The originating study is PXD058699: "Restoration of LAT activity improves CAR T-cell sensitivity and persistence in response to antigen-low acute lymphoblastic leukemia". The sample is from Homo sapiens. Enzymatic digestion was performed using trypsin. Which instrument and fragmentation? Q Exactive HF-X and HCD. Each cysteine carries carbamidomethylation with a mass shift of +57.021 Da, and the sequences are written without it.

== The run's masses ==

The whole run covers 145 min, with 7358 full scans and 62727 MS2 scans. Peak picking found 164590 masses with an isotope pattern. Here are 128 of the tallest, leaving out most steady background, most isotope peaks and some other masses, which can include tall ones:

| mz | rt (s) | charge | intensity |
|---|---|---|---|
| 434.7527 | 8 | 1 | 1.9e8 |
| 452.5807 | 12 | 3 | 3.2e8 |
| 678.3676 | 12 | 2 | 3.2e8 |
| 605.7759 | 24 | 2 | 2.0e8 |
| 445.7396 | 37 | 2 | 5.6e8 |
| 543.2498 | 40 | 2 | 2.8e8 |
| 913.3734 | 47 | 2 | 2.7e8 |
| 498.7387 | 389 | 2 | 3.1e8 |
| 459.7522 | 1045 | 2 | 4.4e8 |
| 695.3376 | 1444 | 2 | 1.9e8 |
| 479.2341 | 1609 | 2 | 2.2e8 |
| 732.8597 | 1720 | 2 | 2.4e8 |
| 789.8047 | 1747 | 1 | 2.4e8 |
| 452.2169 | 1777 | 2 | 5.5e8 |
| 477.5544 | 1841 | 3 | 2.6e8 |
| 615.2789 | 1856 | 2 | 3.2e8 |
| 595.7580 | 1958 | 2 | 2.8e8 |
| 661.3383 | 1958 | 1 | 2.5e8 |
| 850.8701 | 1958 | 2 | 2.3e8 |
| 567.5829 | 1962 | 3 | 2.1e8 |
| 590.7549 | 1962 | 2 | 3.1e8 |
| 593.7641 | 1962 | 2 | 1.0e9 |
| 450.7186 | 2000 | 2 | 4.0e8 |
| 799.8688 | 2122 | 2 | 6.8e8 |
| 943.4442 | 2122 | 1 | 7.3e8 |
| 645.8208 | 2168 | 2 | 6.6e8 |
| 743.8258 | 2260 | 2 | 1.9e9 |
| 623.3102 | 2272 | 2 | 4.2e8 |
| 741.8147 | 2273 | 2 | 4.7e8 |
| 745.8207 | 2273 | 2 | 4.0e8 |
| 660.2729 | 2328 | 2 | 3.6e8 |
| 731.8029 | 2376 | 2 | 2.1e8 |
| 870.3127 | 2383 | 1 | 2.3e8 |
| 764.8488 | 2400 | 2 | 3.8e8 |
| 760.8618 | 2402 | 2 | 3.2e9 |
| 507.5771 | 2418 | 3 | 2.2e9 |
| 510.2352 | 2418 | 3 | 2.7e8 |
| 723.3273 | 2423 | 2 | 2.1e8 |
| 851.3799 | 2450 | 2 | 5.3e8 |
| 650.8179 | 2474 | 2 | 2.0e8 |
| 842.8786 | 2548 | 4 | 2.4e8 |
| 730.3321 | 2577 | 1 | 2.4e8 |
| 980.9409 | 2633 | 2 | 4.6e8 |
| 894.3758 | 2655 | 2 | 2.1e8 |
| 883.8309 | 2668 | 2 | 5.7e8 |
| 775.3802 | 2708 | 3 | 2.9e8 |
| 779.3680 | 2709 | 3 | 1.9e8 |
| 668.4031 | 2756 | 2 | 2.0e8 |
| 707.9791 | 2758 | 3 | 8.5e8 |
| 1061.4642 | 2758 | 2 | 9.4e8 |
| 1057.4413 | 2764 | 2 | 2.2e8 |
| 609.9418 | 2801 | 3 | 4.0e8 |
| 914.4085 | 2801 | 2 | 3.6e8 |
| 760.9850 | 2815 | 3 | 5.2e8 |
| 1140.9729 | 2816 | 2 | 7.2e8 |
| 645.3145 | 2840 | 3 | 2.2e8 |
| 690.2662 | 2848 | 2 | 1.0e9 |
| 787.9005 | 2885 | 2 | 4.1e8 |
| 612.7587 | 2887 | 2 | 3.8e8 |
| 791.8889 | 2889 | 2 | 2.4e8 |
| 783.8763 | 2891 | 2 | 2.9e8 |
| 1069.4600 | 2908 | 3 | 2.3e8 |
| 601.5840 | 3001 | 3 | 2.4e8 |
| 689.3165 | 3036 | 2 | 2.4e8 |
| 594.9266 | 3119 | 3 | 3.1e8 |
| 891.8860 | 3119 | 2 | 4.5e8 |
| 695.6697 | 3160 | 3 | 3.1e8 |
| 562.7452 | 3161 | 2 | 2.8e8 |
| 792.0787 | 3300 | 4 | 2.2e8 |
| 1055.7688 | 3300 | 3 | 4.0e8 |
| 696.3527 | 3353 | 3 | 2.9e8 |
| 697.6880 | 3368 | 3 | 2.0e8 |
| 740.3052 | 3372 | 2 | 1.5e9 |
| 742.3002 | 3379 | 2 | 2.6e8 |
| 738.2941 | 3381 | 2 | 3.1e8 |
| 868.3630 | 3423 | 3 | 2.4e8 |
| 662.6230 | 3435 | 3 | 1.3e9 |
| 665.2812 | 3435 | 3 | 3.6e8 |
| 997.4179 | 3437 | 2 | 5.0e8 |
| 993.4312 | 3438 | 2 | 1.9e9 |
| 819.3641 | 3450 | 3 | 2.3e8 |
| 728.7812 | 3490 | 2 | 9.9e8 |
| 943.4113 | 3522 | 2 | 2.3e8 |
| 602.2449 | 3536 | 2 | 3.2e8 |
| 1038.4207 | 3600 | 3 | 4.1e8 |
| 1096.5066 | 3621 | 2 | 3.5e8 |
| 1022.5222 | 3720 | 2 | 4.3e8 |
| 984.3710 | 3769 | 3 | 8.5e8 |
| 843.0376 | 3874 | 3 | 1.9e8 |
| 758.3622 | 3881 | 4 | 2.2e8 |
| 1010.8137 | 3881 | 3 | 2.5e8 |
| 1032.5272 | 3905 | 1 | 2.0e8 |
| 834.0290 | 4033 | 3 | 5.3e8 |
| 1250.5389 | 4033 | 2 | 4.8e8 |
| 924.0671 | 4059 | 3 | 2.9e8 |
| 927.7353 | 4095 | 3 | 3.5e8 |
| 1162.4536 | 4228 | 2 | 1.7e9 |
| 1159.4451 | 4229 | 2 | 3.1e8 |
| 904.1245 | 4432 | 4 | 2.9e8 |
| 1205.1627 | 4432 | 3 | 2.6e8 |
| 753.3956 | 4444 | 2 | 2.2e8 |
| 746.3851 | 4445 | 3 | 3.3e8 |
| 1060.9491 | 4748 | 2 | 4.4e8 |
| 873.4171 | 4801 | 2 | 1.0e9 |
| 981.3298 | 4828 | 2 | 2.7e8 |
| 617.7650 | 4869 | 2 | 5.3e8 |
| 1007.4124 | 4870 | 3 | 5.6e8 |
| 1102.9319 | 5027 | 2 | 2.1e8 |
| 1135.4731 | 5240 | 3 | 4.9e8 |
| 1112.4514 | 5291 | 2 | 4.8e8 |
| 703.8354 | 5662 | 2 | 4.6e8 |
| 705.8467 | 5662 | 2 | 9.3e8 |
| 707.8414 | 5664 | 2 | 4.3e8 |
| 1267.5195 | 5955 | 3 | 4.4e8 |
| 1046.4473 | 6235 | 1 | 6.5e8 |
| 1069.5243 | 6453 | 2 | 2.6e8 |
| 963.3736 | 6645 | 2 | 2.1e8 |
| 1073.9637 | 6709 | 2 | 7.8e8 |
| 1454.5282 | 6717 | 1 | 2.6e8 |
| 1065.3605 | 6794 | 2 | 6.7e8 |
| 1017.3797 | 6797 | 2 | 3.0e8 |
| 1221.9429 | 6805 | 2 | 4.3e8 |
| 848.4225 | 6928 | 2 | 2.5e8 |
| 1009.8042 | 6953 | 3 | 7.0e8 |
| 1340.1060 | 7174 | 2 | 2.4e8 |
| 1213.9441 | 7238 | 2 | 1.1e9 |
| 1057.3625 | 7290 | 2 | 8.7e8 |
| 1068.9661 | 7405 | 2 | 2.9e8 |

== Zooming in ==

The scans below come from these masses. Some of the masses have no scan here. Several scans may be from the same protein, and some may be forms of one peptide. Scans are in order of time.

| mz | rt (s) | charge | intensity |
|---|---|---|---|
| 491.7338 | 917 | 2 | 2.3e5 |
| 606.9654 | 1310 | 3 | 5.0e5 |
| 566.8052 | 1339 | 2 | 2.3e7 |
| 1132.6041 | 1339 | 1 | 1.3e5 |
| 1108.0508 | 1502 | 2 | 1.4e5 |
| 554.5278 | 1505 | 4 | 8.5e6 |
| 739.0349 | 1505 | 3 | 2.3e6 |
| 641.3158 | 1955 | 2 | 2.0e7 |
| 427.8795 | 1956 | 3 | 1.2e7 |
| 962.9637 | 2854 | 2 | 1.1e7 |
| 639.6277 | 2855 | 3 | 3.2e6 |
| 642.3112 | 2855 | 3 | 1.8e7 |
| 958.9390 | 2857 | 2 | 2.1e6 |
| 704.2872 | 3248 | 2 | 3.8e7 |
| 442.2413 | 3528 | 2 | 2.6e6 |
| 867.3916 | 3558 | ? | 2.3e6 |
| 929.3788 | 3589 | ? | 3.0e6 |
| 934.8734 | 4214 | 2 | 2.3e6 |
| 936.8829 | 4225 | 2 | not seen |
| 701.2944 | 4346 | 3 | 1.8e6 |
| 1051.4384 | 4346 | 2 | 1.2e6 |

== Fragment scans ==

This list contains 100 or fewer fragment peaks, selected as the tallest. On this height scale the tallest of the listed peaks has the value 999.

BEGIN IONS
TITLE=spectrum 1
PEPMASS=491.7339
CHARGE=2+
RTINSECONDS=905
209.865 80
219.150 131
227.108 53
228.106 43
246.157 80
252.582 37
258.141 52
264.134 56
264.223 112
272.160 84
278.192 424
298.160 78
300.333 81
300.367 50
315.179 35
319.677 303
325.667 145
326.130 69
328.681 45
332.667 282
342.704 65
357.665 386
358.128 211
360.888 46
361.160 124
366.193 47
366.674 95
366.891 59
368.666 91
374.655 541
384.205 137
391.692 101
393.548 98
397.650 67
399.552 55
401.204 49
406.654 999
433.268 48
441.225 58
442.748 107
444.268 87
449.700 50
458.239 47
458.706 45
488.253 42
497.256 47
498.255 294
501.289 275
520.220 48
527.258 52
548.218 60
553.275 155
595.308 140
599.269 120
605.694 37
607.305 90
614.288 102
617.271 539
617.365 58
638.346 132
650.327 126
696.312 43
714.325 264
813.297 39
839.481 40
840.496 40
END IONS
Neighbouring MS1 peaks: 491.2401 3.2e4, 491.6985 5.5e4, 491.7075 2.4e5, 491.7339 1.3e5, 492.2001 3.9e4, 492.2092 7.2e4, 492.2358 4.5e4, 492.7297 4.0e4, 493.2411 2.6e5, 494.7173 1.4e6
Sequences that fit:
1. FVHGPS(ph)PR(+6) (0.99)
Source protein: Zinc finger CCCH domain-containing protein 13 (ZC3H13, Q5T200)
Fragment annotation: a2 (219.150), y2 (278.192), y6-H3PO4++ (319.677), b3-H2O (366.193), y6++ (368.666), b3 (384.205), b4 (441.225), p-H3PO4++ (442.748), y4-H3PO4 (444.268), y5-H3PO4 (501.289), y5 (599.269), b6-H3PO4 (607.305), y6-H3PO4 (638.346)

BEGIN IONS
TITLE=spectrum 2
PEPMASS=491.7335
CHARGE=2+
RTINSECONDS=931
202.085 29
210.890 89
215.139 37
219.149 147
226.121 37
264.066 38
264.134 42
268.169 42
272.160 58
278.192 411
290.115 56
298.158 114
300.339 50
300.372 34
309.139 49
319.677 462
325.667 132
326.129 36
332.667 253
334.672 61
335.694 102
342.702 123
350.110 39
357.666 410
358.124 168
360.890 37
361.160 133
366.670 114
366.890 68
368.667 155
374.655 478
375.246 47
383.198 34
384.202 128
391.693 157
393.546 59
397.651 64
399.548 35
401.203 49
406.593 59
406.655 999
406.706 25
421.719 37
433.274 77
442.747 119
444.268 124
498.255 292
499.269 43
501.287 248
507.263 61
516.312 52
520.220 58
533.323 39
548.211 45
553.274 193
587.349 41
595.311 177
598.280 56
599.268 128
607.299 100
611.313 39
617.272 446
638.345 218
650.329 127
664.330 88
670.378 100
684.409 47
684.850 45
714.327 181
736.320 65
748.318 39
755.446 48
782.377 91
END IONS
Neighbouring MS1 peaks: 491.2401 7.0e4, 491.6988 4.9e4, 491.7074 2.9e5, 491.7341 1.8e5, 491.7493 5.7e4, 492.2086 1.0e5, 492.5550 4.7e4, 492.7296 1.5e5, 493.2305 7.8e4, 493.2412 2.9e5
Same precursor as scan 1 and at about the same time. The peaks in common include scan 1's b3, y2, y5 and y6++.
Sequences that fit:
1. FVHGPS(ph)PR(+6) (0.99)
Source protein: Zinc finger CCCH domain-containing protein 13 (ZC3H13, Q5T200)
Fragment annotation: a2 (219.149), y2 (278.192), y6-H3PO4++ (319.677), y6++ (368.667), b3 (384.202), p-H3PO4++ (442.747), y4-H3PO4 (444.268), y5-H3PO4 (501.287), y5 (599.268), b6-H3PO4 (607.299), y6-H3PO4 (638.345), y6 (736.320)

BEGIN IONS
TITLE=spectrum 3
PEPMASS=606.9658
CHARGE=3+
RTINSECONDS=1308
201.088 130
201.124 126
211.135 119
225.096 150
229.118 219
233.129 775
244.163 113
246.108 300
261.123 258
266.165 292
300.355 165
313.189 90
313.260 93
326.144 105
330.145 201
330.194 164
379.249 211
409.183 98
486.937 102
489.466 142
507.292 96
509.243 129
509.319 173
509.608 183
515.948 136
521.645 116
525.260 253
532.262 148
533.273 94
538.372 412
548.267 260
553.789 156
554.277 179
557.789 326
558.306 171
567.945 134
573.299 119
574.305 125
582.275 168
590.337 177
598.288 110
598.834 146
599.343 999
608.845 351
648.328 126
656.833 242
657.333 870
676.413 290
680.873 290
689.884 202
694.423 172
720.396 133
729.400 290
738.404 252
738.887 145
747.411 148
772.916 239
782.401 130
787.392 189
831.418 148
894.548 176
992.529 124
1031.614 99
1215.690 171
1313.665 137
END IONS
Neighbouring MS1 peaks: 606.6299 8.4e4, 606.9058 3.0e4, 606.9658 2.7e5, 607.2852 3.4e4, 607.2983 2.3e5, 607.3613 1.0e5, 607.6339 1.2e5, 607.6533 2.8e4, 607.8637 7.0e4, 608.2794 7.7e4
Sequences that fit:
1. SASPYPSHSLSS(ph)PQR(+6)K(+4) (0.80)
2. SASPYPSHSLS(ph)SPQR(+6)K(+4) (0.10)
Source protein: Zinc finger CCCH domain-containing protein 13 (ZC3H13, Q5T200)
Fragment annotation under the best match: b3 (246.108), y2 (313.260), internal-PSHS (409.183), y4 (538.372), y14+++ (554.277), p-H3PO4+++ (574.305), y11-H2O++ (648.328), y11++ (657.333), y12-H3PO4++ (689.884), y6-H3PO4 (694.423), y13-H3PO4++ (738.404), y13++ (787.392), y8-H3PO4 (894.548), y8 (992.529), y11-H3PO4 (1215.690), y11 (1313.665)

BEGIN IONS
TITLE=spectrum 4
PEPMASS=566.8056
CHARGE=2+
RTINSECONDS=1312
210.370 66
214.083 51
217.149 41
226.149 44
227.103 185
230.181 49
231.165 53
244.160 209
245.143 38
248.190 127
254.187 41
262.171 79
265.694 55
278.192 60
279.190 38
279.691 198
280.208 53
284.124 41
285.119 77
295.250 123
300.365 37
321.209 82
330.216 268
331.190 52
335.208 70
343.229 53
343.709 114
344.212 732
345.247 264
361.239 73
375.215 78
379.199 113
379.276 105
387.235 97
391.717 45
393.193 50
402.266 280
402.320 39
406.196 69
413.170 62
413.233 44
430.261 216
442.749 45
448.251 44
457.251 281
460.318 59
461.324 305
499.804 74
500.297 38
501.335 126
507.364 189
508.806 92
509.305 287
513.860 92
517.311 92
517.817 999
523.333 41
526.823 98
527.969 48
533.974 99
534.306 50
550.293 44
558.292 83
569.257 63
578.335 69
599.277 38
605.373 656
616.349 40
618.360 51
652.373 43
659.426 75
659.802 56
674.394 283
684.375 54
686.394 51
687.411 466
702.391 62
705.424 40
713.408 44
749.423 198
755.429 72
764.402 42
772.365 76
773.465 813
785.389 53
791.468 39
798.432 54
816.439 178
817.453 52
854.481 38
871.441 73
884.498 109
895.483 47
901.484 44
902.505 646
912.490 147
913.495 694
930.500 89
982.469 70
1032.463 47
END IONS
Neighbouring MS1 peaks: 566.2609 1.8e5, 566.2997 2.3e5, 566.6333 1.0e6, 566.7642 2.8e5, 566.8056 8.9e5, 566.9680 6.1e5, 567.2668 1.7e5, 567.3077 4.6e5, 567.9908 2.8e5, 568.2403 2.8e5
Sequences that fit:
1. K(+4)EVS(ph)PEVVR(+6) (0.99)
Source protein: Zinc finger CCCH domain-containing protein 13 (ZC3H13, Q5T200)
Fragment annotation: internal-PE (227.103), b2-H2O (244.160), b2-NH3 (245.143), b2 (262.171), y2 (280.208), b3-H2O (343.229), b3-NH3 (344.212), b3 (361.239), y3 (379.276), y7-H3PO4++ (387.235), b4-H3PO4 (430.261), p-H3PO4++ (517.817), p-NH3++ (558.292), y5 (605.373), y6-H3PO4 (674.394), b7-H3PO4 (755.429), y6 (772.365), y7-H3PO4 (773.465), y7 (871.441), y8-H3PO4 (902.505), y8-H2O (982.469)

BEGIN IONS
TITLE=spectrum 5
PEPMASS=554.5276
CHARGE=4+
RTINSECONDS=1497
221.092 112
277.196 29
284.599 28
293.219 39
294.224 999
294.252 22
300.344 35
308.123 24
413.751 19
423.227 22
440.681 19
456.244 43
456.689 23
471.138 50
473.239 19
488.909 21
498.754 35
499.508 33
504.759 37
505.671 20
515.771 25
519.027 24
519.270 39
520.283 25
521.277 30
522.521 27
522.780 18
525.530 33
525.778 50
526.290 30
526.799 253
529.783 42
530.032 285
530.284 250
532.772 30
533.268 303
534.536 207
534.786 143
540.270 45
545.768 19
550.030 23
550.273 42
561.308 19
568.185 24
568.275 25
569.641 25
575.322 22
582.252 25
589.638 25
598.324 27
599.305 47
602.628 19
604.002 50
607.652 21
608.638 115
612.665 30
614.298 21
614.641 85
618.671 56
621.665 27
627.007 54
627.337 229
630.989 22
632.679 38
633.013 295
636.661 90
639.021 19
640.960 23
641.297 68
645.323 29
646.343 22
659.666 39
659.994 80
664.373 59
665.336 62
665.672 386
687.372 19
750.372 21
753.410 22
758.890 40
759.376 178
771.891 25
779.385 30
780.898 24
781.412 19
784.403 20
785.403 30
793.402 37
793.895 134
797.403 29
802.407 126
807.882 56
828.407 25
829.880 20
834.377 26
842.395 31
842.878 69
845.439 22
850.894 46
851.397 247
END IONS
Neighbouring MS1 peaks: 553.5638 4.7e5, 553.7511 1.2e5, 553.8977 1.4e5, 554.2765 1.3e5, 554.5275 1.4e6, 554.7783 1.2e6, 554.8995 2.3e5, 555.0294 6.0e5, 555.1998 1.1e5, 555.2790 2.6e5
Sequences that fit:
1. GYSSNYR(+6)R(+6)S(ph)PER(+6)PTGDLR(+6) (0.95)
Source protein: Zinc finger CCCH domain-containing protein 13 (ZC3H13, Q5T200)
Fragment annotation: b2 (221.092), y2-NH3 (277.196), y2 (294.224), b3 (308.123), y7++ (413.751), b8++ (498.754), y16++++ (499.508), y9++ (526.799), p-H3PO4++++ (530.032), p-H3PO4++++ iso1 (530.284), b9-H3PO4++ (533.268), y17++++ (540.270), p-H2O++++ (550.030), y10-H3PO4++ (561.308), y13+++ (569.641), b9++ (582.252), y14+++ (607.652), y15+++ (636.661), b16+++ (641.297), y6 (664.373), y16+++ (665.672), b7 (834.377), y13-NH3++ (845.439)

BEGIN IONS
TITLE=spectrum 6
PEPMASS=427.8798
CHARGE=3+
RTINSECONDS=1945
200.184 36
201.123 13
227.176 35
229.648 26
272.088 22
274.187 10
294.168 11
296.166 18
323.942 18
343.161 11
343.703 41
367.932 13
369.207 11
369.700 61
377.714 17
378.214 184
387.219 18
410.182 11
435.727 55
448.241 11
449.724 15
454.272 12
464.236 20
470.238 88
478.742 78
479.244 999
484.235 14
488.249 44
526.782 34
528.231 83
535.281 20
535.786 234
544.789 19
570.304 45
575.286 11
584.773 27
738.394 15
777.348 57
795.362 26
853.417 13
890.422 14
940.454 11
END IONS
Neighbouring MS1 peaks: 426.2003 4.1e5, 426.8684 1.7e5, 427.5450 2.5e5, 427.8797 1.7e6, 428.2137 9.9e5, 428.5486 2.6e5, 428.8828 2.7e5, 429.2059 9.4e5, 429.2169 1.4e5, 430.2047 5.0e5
Sequences that fit:
1. LISDS(ph)VER(+6)DR(+6) (0.95)
Source protein: Zinc finger CCCH domain-containing protein 13 (ZC3H13, Q5T200)
Fragment annotation: internal-IS (201.123), b2 (227.176), y3++ (229.648), y4++ (294.168), y2 (296.166), y5++ (343.703), y6-H3PO4++ (378.214), y7-H3PO4++ (435.727), y8-H3PO4++ (479.244), y8++ (528.231), y9-H3PO4++ (535.786), y4-NH3 (570.304), y9++ (584.773)

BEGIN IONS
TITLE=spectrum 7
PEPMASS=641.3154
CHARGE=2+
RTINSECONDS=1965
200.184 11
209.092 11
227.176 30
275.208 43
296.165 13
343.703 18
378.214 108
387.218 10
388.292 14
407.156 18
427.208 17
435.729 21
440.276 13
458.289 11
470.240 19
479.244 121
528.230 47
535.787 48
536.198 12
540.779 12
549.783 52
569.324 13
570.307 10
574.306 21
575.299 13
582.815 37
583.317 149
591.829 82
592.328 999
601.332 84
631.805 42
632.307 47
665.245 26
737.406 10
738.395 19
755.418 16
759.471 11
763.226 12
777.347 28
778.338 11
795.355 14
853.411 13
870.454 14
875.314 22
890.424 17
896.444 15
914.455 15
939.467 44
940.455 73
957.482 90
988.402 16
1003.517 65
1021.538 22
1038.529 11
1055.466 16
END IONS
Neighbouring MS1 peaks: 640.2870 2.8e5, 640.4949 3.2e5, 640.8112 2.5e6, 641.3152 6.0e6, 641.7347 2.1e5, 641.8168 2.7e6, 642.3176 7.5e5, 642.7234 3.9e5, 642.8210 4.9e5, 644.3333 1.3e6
The same neutral mass as scan 6, at another charge and at about the same time. Shared peaks include scan 6's b2, y2, y5++ and y8++.
Sequences that fit:
1. LISDS(ph)VER(+6)DR(+6) (0.99)
Source protein: Zinc finger CCCH domain-containing protein 13 (ZC3H13, Q5T200)
Fragment annotation: b2 (227.176), y2 (296.165), y5++ (343.703), y6-H3PO4++ (378.214), y6++ (427.208), y7-H3PO4++ (435.729), y3-H2O (440.276), y3 (458.289), y8-H3PO4++ (479.244), y8++ (528.230), y9-H3PO4++ (535.787), y4-H2O (569.324), y4-NH3 (570.307), p-H3PO4++ (592.328), p-H2O++ (632.307), y6-H3PO4 (755.418), y6 (853.411), y7-H3PO4 (870.454), y8-H3PO4 (957.482), b9-H3PO4 (1003.517), y8 (1055.466)

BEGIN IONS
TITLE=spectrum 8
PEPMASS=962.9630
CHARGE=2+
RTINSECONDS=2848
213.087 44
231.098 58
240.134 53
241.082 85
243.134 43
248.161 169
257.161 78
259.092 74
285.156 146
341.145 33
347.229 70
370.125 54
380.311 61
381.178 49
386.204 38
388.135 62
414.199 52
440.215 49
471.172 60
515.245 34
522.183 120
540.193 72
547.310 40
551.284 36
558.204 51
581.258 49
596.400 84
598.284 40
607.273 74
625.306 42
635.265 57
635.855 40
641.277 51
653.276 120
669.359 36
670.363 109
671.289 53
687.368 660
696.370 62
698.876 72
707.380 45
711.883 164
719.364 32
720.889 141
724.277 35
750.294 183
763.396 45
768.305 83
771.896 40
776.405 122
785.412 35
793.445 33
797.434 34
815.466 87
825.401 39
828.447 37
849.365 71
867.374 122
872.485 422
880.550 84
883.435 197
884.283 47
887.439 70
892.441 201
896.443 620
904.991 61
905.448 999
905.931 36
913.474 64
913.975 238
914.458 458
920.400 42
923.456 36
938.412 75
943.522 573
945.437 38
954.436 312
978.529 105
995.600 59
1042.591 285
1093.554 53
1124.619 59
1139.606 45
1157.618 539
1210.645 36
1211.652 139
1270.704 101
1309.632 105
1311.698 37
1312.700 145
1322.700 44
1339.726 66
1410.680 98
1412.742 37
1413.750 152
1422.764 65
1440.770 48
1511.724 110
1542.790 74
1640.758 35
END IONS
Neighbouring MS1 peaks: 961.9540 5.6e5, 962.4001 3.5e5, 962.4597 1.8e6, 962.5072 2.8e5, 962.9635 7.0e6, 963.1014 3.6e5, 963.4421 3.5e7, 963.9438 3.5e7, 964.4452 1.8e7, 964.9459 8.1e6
Sequences that fit:
1. GNIETTSEDGQVFS(ph)PK(+4)K(+4) (0.99)
Source protein: Zinc finger CCCH domain-containing protein 13 (ZC3H13, Q5T200)
Fragment annotation: a3 (257.161), b3 (285.156), y3 (380.311), a4 (386.204), b4 (414.199), b5 (515.245), y4 (547.310), y5-H3PO4 (596.400), b6-H2O (598.284), y13-H3PO4++ (707.380), y14-H3PO4++ (771.896), y6 (793.445), y15-H3PO4++ (828.447), y8-H3PO4 (880.550), p-H3PO4++ (913.975), y8 (978.529), y9 (1093.554), y10-H3PO4 (1124.619), y11-H3PO4 (1211.652), y11 (1309.632), y12-H3PO4 (1312.700), y12 (1410.680), y13-H3PO4 (1413.750), y13 (1511.724), y14-H3PO4 (1542.790), y14 (1640.758)

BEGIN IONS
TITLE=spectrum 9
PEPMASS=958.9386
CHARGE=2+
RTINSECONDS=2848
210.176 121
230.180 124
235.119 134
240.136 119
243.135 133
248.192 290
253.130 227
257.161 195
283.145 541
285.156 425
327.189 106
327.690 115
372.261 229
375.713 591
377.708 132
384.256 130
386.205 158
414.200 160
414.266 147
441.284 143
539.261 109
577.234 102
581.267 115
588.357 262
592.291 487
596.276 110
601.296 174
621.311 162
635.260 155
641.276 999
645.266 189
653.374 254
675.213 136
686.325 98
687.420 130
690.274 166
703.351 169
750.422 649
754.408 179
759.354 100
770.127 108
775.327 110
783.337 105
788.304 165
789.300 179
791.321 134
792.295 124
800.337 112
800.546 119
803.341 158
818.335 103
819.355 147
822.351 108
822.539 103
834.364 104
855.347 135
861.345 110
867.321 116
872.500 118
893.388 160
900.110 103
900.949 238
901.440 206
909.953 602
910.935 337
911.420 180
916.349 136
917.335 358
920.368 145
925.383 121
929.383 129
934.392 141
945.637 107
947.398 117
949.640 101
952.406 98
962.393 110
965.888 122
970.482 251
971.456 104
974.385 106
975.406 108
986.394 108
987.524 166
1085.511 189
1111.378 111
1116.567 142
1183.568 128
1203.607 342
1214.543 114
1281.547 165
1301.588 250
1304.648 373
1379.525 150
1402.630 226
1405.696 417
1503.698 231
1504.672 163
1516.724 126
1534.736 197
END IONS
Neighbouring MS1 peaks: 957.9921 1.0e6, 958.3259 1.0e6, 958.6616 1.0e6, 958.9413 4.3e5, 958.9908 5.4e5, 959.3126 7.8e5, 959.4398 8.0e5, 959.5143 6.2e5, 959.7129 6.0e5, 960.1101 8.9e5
Compared with scan 8, the neutral mass is about 8.05 Da lighter. Shared peaks include that scan's b3 and b4. Shifted by that mass: that scan's y3 to 372.261, y4 to 539.261, y8 to 970.482, y9 to 1085.511, y11 to 1301.588.
Sequences that fit:
1. GNIETTSEDGQVFS(ph)PKK (0.99)
Source protein: Zinc finger CCCH domain-containing protein 13 (ZC3H13, Q5T200)
Fragment annotation: a3 (257.161), b3 (285.156), y3 (372.261), a4 (386.205), b4 (414.200), y4-H3PO4 (441.284), y4 (539.261), y5-H3PO4 (588.357), y5 (686.325), y6-H3PO4 (687.420), y13-H3PO4++ (703.351), y8-H3PO4 (872.500), p-H3PO4++ (909.953), b9-H2O (929.383), b9 (947.398), y8 (970.482), b10-H2O (986.394), y9-H3PO4 (987.524), y9 (1085.511), y10-H3PO4 (1116.567), y11-H3PO4 (1203.607), y10 (1214.543), y11 (1301.588), y12-H3PO4 (1304.648), y12 (1402.630), y13-H3PO4 (1405.696), y13 (1503.698), y14-H3PO4 (1534.736)

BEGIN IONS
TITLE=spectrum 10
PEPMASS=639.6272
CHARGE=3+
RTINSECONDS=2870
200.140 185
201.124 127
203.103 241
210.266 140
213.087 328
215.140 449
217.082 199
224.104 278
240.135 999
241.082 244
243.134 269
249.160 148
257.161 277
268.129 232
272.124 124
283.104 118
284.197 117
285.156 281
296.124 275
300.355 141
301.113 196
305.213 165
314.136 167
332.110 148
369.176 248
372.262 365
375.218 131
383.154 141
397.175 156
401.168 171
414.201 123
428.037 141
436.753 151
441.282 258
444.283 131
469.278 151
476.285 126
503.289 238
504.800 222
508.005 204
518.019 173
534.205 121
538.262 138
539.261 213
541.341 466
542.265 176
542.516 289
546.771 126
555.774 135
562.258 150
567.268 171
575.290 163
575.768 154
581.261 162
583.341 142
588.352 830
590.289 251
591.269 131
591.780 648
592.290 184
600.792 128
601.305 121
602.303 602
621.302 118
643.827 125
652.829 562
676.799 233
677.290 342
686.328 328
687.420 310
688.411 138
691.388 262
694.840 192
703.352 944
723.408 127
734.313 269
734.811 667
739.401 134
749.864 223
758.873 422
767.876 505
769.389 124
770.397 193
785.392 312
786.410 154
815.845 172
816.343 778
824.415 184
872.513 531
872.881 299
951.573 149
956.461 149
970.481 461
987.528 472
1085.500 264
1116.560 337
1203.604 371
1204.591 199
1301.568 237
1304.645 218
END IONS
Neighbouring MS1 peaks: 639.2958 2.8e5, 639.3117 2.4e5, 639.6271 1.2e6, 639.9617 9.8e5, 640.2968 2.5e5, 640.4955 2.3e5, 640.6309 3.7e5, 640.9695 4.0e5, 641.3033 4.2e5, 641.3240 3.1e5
The same neutral mass as scan 9, at another charge and at about the same time. Recurring here: scan 9's b3, b4, y3, y4, y5, y8, y9 and y11.
Sequences that fit:
1. GNIETTSEDGQVFS(ph)PKK (0.99)
Source protein: Zinc finger CCCH domain-containing protein 13 (ZC3H13, Q5T200)
Fragment annotation: a3 (257.161), b3-NH3 (268.129), b3 (285.156), internal-DGQ (301.113), internal-SED (332.110), y3 (372.262), b4-NH3 (397.175), b4 (414.201), y8-H3PO4++ (436.753), y4-H3PO4 (441.282), y4 (539.261), y5-H3PO4 (588.352), y11-H3PO4++ (602.303), y12-H3PO4++ (652.829), y5 (686.328), y6-H3PO4 (687.420), y13-H3PO4++ (703.352), y14-H3PO4++ (767.876), y6 (785.392), y15-H3PO4++ (824.415), y8-H3PO4 (872.513), y8 (970.481), y9-H3PO4 (987.528), y9 (1085.500), y10-H3PO4 (1116.560), y11-H3PO4 (1203.604), y11 (1301.568), y12-H3PO4 (1304.645)

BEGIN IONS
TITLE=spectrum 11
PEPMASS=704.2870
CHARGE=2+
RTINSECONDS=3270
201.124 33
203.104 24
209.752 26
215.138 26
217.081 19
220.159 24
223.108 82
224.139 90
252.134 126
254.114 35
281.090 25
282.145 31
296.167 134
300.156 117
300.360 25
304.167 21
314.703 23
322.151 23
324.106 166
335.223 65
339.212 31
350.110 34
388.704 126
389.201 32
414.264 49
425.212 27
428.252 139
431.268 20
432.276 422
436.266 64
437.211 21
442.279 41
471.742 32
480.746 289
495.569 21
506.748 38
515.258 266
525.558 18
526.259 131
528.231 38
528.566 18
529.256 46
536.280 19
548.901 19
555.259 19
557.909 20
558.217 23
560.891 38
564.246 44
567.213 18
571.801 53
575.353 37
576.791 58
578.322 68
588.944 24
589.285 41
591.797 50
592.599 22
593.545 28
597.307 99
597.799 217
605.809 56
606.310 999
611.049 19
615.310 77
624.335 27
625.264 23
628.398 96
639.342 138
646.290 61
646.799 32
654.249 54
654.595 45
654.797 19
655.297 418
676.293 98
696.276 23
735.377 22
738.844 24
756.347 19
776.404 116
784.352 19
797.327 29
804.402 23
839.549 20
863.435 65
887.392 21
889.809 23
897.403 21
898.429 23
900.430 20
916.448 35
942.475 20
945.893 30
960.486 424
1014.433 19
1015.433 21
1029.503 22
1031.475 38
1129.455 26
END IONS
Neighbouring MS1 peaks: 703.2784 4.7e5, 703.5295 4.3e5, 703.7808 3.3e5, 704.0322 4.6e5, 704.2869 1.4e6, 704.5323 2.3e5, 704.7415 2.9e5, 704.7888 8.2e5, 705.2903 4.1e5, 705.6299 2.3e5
Sequences that fit:
1. S(ph)LS(ph)PSHLTEDR(+6) (0.99)
Source protein: Zinc finger CCCH domain-containing protein 13 (ZC3H13, Q5T200)
Fragment annotation: b2 (281.090), y2 (296.167), internal-PSH (322.151), b3-H3PO4 (350.110), y6++ (388.704), y3 (425.212), y8-H2O++ (471.742), y8++ (480.746), y9-H3PO4++ (515.258), y4 (526.259), internal-PSHLT (536.280), y9++ (564.246), y10-H3PO4++ (571.801), y5 (639.342), p-H3PO4++ (655.297), y6 (776.404), y7 (863.435), y8-H2O (942.475), y8 (960.486), b9-H3PO4 (1014.433), b9-H3PO4 iso1 (1015.433), y9-H3PO4 (1029.503), b10-H3PO4 (1129.455)

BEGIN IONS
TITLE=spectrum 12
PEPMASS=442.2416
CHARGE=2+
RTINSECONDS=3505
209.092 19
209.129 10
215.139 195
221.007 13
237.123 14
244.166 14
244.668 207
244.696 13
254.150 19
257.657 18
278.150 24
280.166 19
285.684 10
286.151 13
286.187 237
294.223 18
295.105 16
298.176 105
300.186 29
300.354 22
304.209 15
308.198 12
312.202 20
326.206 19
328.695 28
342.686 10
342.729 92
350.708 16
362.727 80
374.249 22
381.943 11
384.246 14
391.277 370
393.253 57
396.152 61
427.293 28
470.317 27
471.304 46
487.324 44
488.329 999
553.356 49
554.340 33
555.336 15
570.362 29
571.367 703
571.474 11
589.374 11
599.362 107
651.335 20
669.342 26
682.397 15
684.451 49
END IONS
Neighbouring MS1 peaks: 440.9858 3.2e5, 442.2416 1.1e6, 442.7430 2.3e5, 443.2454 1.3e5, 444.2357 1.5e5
Sequences that fit:
1. TLT(ph)PPLR(+6) (0.99)
Source protein: Zinc finger CCCH domain-containing protein 13 (ZC3H13, Q5T200)
Fragment annotation: b2 (215.139), y4++ (244.668), y5-H3PO4++ (286.187), y2 (294.223), internal-LT(ph) (295.105), b3-H3PO4 (298.176), internal-PPL (308.198), y6-H3PO4++ (342.729), y3-NH3 (374.249), y3 (391.277), p-H3PO4++ (393.253), b3 (396.152), y4-H2O (470.317), y4-NH3 (471.304), y4 (488.329), y5-H3PO4 (571.367), y5-H2O (651.335), y5 (669.342), y6-H3PO4 (684.451)

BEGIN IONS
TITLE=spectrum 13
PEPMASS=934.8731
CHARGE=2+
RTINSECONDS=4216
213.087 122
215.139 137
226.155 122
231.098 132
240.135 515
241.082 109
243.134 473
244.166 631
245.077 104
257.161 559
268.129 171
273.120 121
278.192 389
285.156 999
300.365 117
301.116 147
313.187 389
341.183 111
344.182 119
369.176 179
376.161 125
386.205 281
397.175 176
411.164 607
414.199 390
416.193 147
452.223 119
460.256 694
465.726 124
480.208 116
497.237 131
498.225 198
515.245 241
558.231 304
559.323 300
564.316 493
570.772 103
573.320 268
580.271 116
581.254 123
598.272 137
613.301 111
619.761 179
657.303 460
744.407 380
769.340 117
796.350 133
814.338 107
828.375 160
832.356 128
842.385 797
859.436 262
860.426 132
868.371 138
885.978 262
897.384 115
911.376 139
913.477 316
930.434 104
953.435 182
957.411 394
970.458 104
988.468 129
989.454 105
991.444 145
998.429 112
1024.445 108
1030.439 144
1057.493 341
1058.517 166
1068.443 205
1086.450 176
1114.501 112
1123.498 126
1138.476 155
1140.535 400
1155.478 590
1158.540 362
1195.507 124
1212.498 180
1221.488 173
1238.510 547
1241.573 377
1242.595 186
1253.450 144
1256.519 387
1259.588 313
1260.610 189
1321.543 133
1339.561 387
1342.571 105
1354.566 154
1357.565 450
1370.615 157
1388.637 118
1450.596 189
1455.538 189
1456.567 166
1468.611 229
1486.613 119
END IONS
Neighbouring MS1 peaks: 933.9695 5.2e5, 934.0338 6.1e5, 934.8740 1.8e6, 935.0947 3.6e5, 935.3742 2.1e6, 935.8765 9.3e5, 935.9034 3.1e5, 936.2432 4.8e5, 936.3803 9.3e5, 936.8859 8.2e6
Relative to scan 10, this peptide measures about 48.13 Da lighter. The peaks in common include scan 10's b3 and b4. Moved by the same mass: scan 10's y11 to 1253.450 (y10 here).
Sequences that fit:
1. GNIETTS(ph)EDGQVFS(ph)PK (0.98)
Source protein: Zinc finger CCCH domain-containing protein 13 (ZC3H13, Q5T200)
Fragment annotation: internal-ET-H2O (213.087), internal-IE-CO (215.139), y2-H2O (226.155), internal-ET (231.098), internal-IE (243.134), y2 (244.166), internal-ED (245.077), a3 (257.161), b3-NH3 (268.129), b3 (285.156), internal-DGQ (301.116), y3-H3PO4 (313.187), internal-IET (344.182), a4 (386.205), b4-NH3 (397.175), y3 (411.164), b4 (414.199), y4-H3PO4 (460.256), b5-H2O (497.237), b5-NH3 (498.225), b5 (515.245), y4 (558.231), y5-H3PO4 (559.323), y5 (657.303), y7-H3PO4 (744.407), y7 (842.385), y8-H3PO4 (859.436), y8 (957.411), y9-H3PO4 (988.468), y9-H2O (1068.443), y9 (1086.450), y10-H3PO4 (1155.478), y10 (1253.450), y11-H3PO4 (1256.519), y12-H3PO4 (1357.565), y12 (1455.538), y13-H3PO4 (1486.613)

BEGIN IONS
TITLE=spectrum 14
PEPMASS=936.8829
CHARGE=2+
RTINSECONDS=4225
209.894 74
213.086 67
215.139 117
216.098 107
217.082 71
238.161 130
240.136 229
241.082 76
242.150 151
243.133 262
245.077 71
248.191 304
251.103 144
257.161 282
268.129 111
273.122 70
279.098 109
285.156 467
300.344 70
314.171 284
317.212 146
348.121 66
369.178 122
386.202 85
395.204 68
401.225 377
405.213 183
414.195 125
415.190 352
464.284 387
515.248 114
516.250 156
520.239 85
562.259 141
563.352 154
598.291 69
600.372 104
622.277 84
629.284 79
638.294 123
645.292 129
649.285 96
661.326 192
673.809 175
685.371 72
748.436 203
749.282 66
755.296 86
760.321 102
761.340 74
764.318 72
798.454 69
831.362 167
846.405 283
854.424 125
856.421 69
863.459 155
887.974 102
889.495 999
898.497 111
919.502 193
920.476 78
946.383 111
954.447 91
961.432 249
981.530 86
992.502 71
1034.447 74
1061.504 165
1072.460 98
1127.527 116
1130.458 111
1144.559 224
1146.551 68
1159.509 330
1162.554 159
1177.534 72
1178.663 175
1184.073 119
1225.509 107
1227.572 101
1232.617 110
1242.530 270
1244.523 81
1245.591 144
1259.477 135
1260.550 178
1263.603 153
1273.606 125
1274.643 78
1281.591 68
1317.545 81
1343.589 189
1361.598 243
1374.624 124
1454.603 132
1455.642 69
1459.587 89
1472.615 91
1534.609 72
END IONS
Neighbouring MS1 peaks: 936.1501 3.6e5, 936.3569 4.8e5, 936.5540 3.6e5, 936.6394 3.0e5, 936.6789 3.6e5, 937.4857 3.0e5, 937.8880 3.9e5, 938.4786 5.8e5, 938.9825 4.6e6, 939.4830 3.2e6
Compared with scan 13, this peptide measures about 4.02 Da heavier. The peaks in common include that scan's b3, b4 and b5. Moved by the same mass: that scan's y2 to 248.191, y3 to 415.190, y4 to 562.259, y5 to 661.326, y7 to 846.405.
Sequences that fit:
1. GNIETTS(ph)EDGQVFS(ph)PK(+4) (0.85)
2. GNIETT(ph)SEDGQVFS(ph)PK(+4) (0.10)
Source protein: Zinc finger CCCH domain-containing protein 13 (ZC3H13, Q5T200)
Fragment annotation under the best match: y2 (248.191), a3 (257.161), b3-NH3 (268.129), b3 (285.156), y3-H3PO4 (317.212), a4 (386.202), b4 (414.195), y3 (415.190), y4-H3PO4 (464.284), b5 (515.248), y4 (562.259), y5-H3PO4 (563.352), b6-H2O (598.291), y5 (661.326), y7-H3PO4 (748.436), y7 (846.405), y8-H3PO4 (863.459), y8 (961.432), y9-H3PO4 (992.502), y9-H2O (1072.460), y10-H3PO4 (1159.509), y11-H3PO4 (1260.550), y12-H3PO4 (1361.598)

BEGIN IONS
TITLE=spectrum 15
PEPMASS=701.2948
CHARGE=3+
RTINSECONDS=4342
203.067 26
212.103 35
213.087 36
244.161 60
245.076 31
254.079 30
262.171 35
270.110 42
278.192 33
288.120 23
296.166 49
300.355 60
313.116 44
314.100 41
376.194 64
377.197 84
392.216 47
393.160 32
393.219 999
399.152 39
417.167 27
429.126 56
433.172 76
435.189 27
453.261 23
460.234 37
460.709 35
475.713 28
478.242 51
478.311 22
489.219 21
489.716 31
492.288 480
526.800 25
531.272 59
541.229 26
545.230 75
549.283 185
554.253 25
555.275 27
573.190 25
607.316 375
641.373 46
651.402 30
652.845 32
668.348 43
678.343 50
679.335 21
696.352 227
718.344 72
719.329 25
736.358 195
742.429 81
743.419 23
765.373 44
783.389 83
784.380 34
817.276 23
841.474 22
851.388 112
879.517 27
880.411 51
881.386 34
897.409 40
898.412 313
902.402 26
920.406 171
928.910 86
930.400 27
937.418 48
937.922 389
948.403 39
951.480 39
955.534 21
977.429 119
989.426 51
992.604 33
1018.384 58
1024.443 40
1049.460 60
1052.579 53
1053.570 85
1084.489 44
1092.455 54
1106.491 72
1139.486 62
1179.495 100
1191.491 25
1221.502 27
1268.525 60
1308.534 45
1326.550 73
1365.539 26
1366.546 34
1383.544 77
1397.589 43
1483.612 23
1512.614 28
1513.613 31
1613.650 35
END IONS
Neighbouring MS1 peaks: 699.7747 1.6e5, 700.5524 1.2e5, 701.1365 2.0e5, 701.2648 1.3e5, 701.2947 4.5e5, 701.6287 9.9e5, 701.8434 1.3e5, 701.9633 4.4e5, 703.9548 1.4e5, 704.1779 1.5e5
Sequences that fit:
1. K(+4)EDTAFSDWS(ph)DEDVPDR(+6) (0.99)
Source protein: Zinc finger CCCH domain-containing protein 13 (ZC3H13, Q5T200)
Fragment annotation: internal-SD (203.067), internal-PD (213.087), b2-H2O (244.161), internal-ED (245.076), b2 (262.171), internal-DTA-H2O (270.110), internal-DTA (288.120), y2 (296.166), y3-NH3 (376.194), b3 (377.197), y3 (393.219), internal-DTAF (435.189), b4-H2O (460.234), y8-H3PO4++ (460.709), b4 (478.242), y4 (492.288), b5-H2O (531.272), b5 (549.283), y5 (607.316), b6-H2O (678.343), b6 (696.352), y6-H2O (718.344), y6-NH3 (719.329), y6 (736.358), b7-H2O (765.373), b7 (783.389), y7 (851.388), b8-NH3 (881.386), b8 (898.412), y8-H3PO4 (920.406), y8 (1018.384), b9 (1084.489), y9-H3PO4 (1106.491), y11-H3PO4 (1308.534), b12-H3PO4 (1397.589), b13-H3PO4 (1512.614), b13-H3PO4 iso1 (1513.613)

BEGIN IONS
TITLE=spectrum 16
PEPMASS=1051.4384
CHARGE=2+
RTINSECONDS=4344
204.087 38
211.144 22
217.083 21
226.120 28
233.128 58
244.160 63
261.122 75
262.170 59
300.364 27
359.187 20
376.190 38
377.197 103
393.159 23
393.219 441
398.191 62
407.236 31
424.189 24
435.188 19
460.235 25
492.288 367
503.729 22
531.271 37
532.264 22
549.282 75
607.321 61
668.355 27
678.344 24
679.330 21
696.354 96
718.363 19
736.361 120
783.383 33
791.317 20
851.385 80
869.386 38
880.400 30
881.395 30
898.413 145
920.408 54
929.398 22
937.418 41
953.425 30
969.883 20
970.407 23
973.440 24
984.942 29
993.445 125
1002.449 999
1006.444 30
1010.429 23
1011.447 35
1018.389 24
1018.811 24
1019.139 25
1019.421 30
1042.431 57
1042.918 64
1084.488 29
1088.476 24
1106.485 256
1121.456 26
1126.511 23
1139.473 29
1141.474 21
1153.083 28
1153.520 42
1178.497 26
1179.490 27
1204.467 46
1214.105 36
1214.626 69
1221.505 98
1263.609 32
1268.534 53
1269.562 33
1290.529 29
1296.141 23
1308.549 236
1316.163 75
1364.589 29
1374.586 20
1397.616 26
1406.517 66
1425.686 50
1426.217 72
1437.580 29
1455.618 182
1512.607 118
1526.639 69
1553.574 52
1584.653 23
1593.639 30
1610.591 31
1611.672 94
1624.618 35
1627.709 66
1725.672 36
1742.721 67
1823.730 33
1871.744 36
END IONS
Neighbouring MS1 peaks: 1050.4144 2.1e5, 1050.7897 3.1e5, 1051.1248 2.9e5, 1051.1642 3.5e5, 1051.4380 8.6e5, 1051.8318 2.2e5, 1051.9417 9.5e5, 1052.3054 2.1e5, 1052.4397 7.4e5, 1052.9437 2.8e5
The same neutral mass as scan 15, in a different charge state and at about the same time. Shared peaks include that scan's b8, b9, y3, y4, y5, y6, y7 and y8.
Sequences that fit:
1. K(+4)EDTAFSDWS(ph)DEDVPDR(+6) (0.99)
Source protein: Zinc finger CCCH domain-containing protein 13 (ZC3H13, Q5T200)
Fragment annotation: internal-DT (217.083), b2-H2O (244.160), b2 (262.170), b3-H2O (359.187), y3-NH3 (376.190), b3 (377.197), y3 (393.219), internal-DTAF (435.188), b4-H2O (460.235), y4 (492.288), b5-H2O (531.271), b5-NH3 (532.264), b5 (549.282), y5 (607.321), a6 (668.355), b6-H2O (678.344), b6-NH3 (679.330), b6 (696.354), y6 (736.361), b7 (783.383), y7 (851.385), b8-H2O (880.400), b8-NH3 (881.395), b8 (898.413), y8-H3PO4 (920.408), p-H3PO4++ (1002.449), y8 (1018.389), p-H2O++ (1042.431), p-NH3++ (1042.918), b9 (1084.488), y9-H3PO4 (1106.485), b10-H3PO4 (1153.520), y9 (1204.467), y10-H3PO4 (1221.505), b11-H3PO4 (1268.534), y11-H3PO4 (1308.549), y11 (1406.517), y12-H3PO4 (1455.618), b13-H3PO4 (1512.607), y13-H3PO4 (1526.639), y12 (1553.574), b13 (1610.591), b14-H3PO4 (1611.672), y13 (1624.618), y14-H3PO4 (1627.709), y14 (1725.672), y15-H3PO4 (1742.721), b16-H3PO4 (1823.730), y16-H3PO4 (1871.744)

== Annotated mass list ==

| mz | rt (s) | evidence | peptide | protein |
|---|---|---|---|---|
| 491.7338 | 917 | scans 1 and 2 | FVHGPS(ph)PR(+6) | ZC3H13 |
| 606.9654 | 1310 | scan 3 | SASPYPSHSLSS(ph)PQR(+6)K(+4) (site uncertain) | ZC3H13 |
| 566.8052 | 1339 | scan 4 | K(+4)EVS(ph)PEVVR(+6) | ZC3H13 |
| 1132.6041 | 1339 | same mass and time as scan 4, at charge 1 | K(+4)EVS(ph)PEVVR(+6) | ZC3H13 |
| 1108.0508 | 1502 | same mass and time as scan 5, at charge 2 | GYSSNYR(+6)R(+6)S(ph)PER(+6)PTGDLR(+6) | ZC3H13 |
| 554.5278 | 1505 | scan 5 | GYSSNYR(+6)R(+6)S(ph)PER(+6)PTGDLR(+6) | ZC3H13 |
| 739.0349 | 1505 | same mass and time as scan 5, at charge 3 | GYSSNYR(+6)R(+6)S(ph)PER(+6)PTGDLR(+6) | ZC3H13 |
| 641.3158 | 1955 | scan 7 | LISDS(ph)VER(+6)DR(+6) | ZC3H13 |
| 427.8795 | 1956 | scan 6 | LISDS(ph)VER(+6)DR(+6) | ZC3H13 |
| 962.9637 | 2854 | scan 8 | GNIETTSEDGQVFS(ph)PK(+4)K(+4) | ZC3H13 |
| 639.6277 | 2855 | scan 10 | GNIETTSEDGQVFS(ph)PKK | ZC3H13 |
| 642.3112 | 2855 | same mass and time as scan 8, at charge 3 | GNIETTSEDGQVFS(ph)PK(+4)K(+4) | ZC3H13 |
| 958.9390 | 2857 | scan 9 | GNIETTSEDGQVFS(ph)PKK | ZC3H13 |
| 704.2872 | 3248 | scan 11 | S(ph)LS(ph)PSHLTEDR(+6) | ZC3H13 |
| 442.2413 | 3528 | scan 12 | TLT(ph)PPLR(+6) | ZC3H13 |
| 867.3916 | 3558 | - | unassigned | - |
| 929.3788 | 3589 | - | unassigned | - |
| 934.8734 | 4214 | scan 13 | GNIETTS(ph)EDGQVFS(ph)PK | ZC3H13 |
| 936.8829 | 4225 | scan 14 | GNIETTS(ph)EDGQVFS(ph)PK(+4) (site uncertain) | ZC3H13 |
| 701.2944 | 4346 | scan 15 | K(+4)EDTAFSDWS(ph)DEDVPDR(+6) | ZC3H13 |
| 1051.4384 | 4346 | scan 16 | K(+4)EDTAFSDWS(ph)DEDVPDR(+6) | ZC3H13 |

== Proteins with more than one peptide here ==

- Scans 1, 2, 3, 4, 5, 6, 7, 8, 9, 10, 11, 12, 13, 14, 15 and 16: 10 peptides of Zinc finger CCCH domain-containing protein 13 (ZC3H13, Q5T200). These scans cover residues 59-66, 69-86, 195-203, 362-368, 370-385, 875-885, 980-996, 1059-1075 and 1362-1371 of its 1668 residues.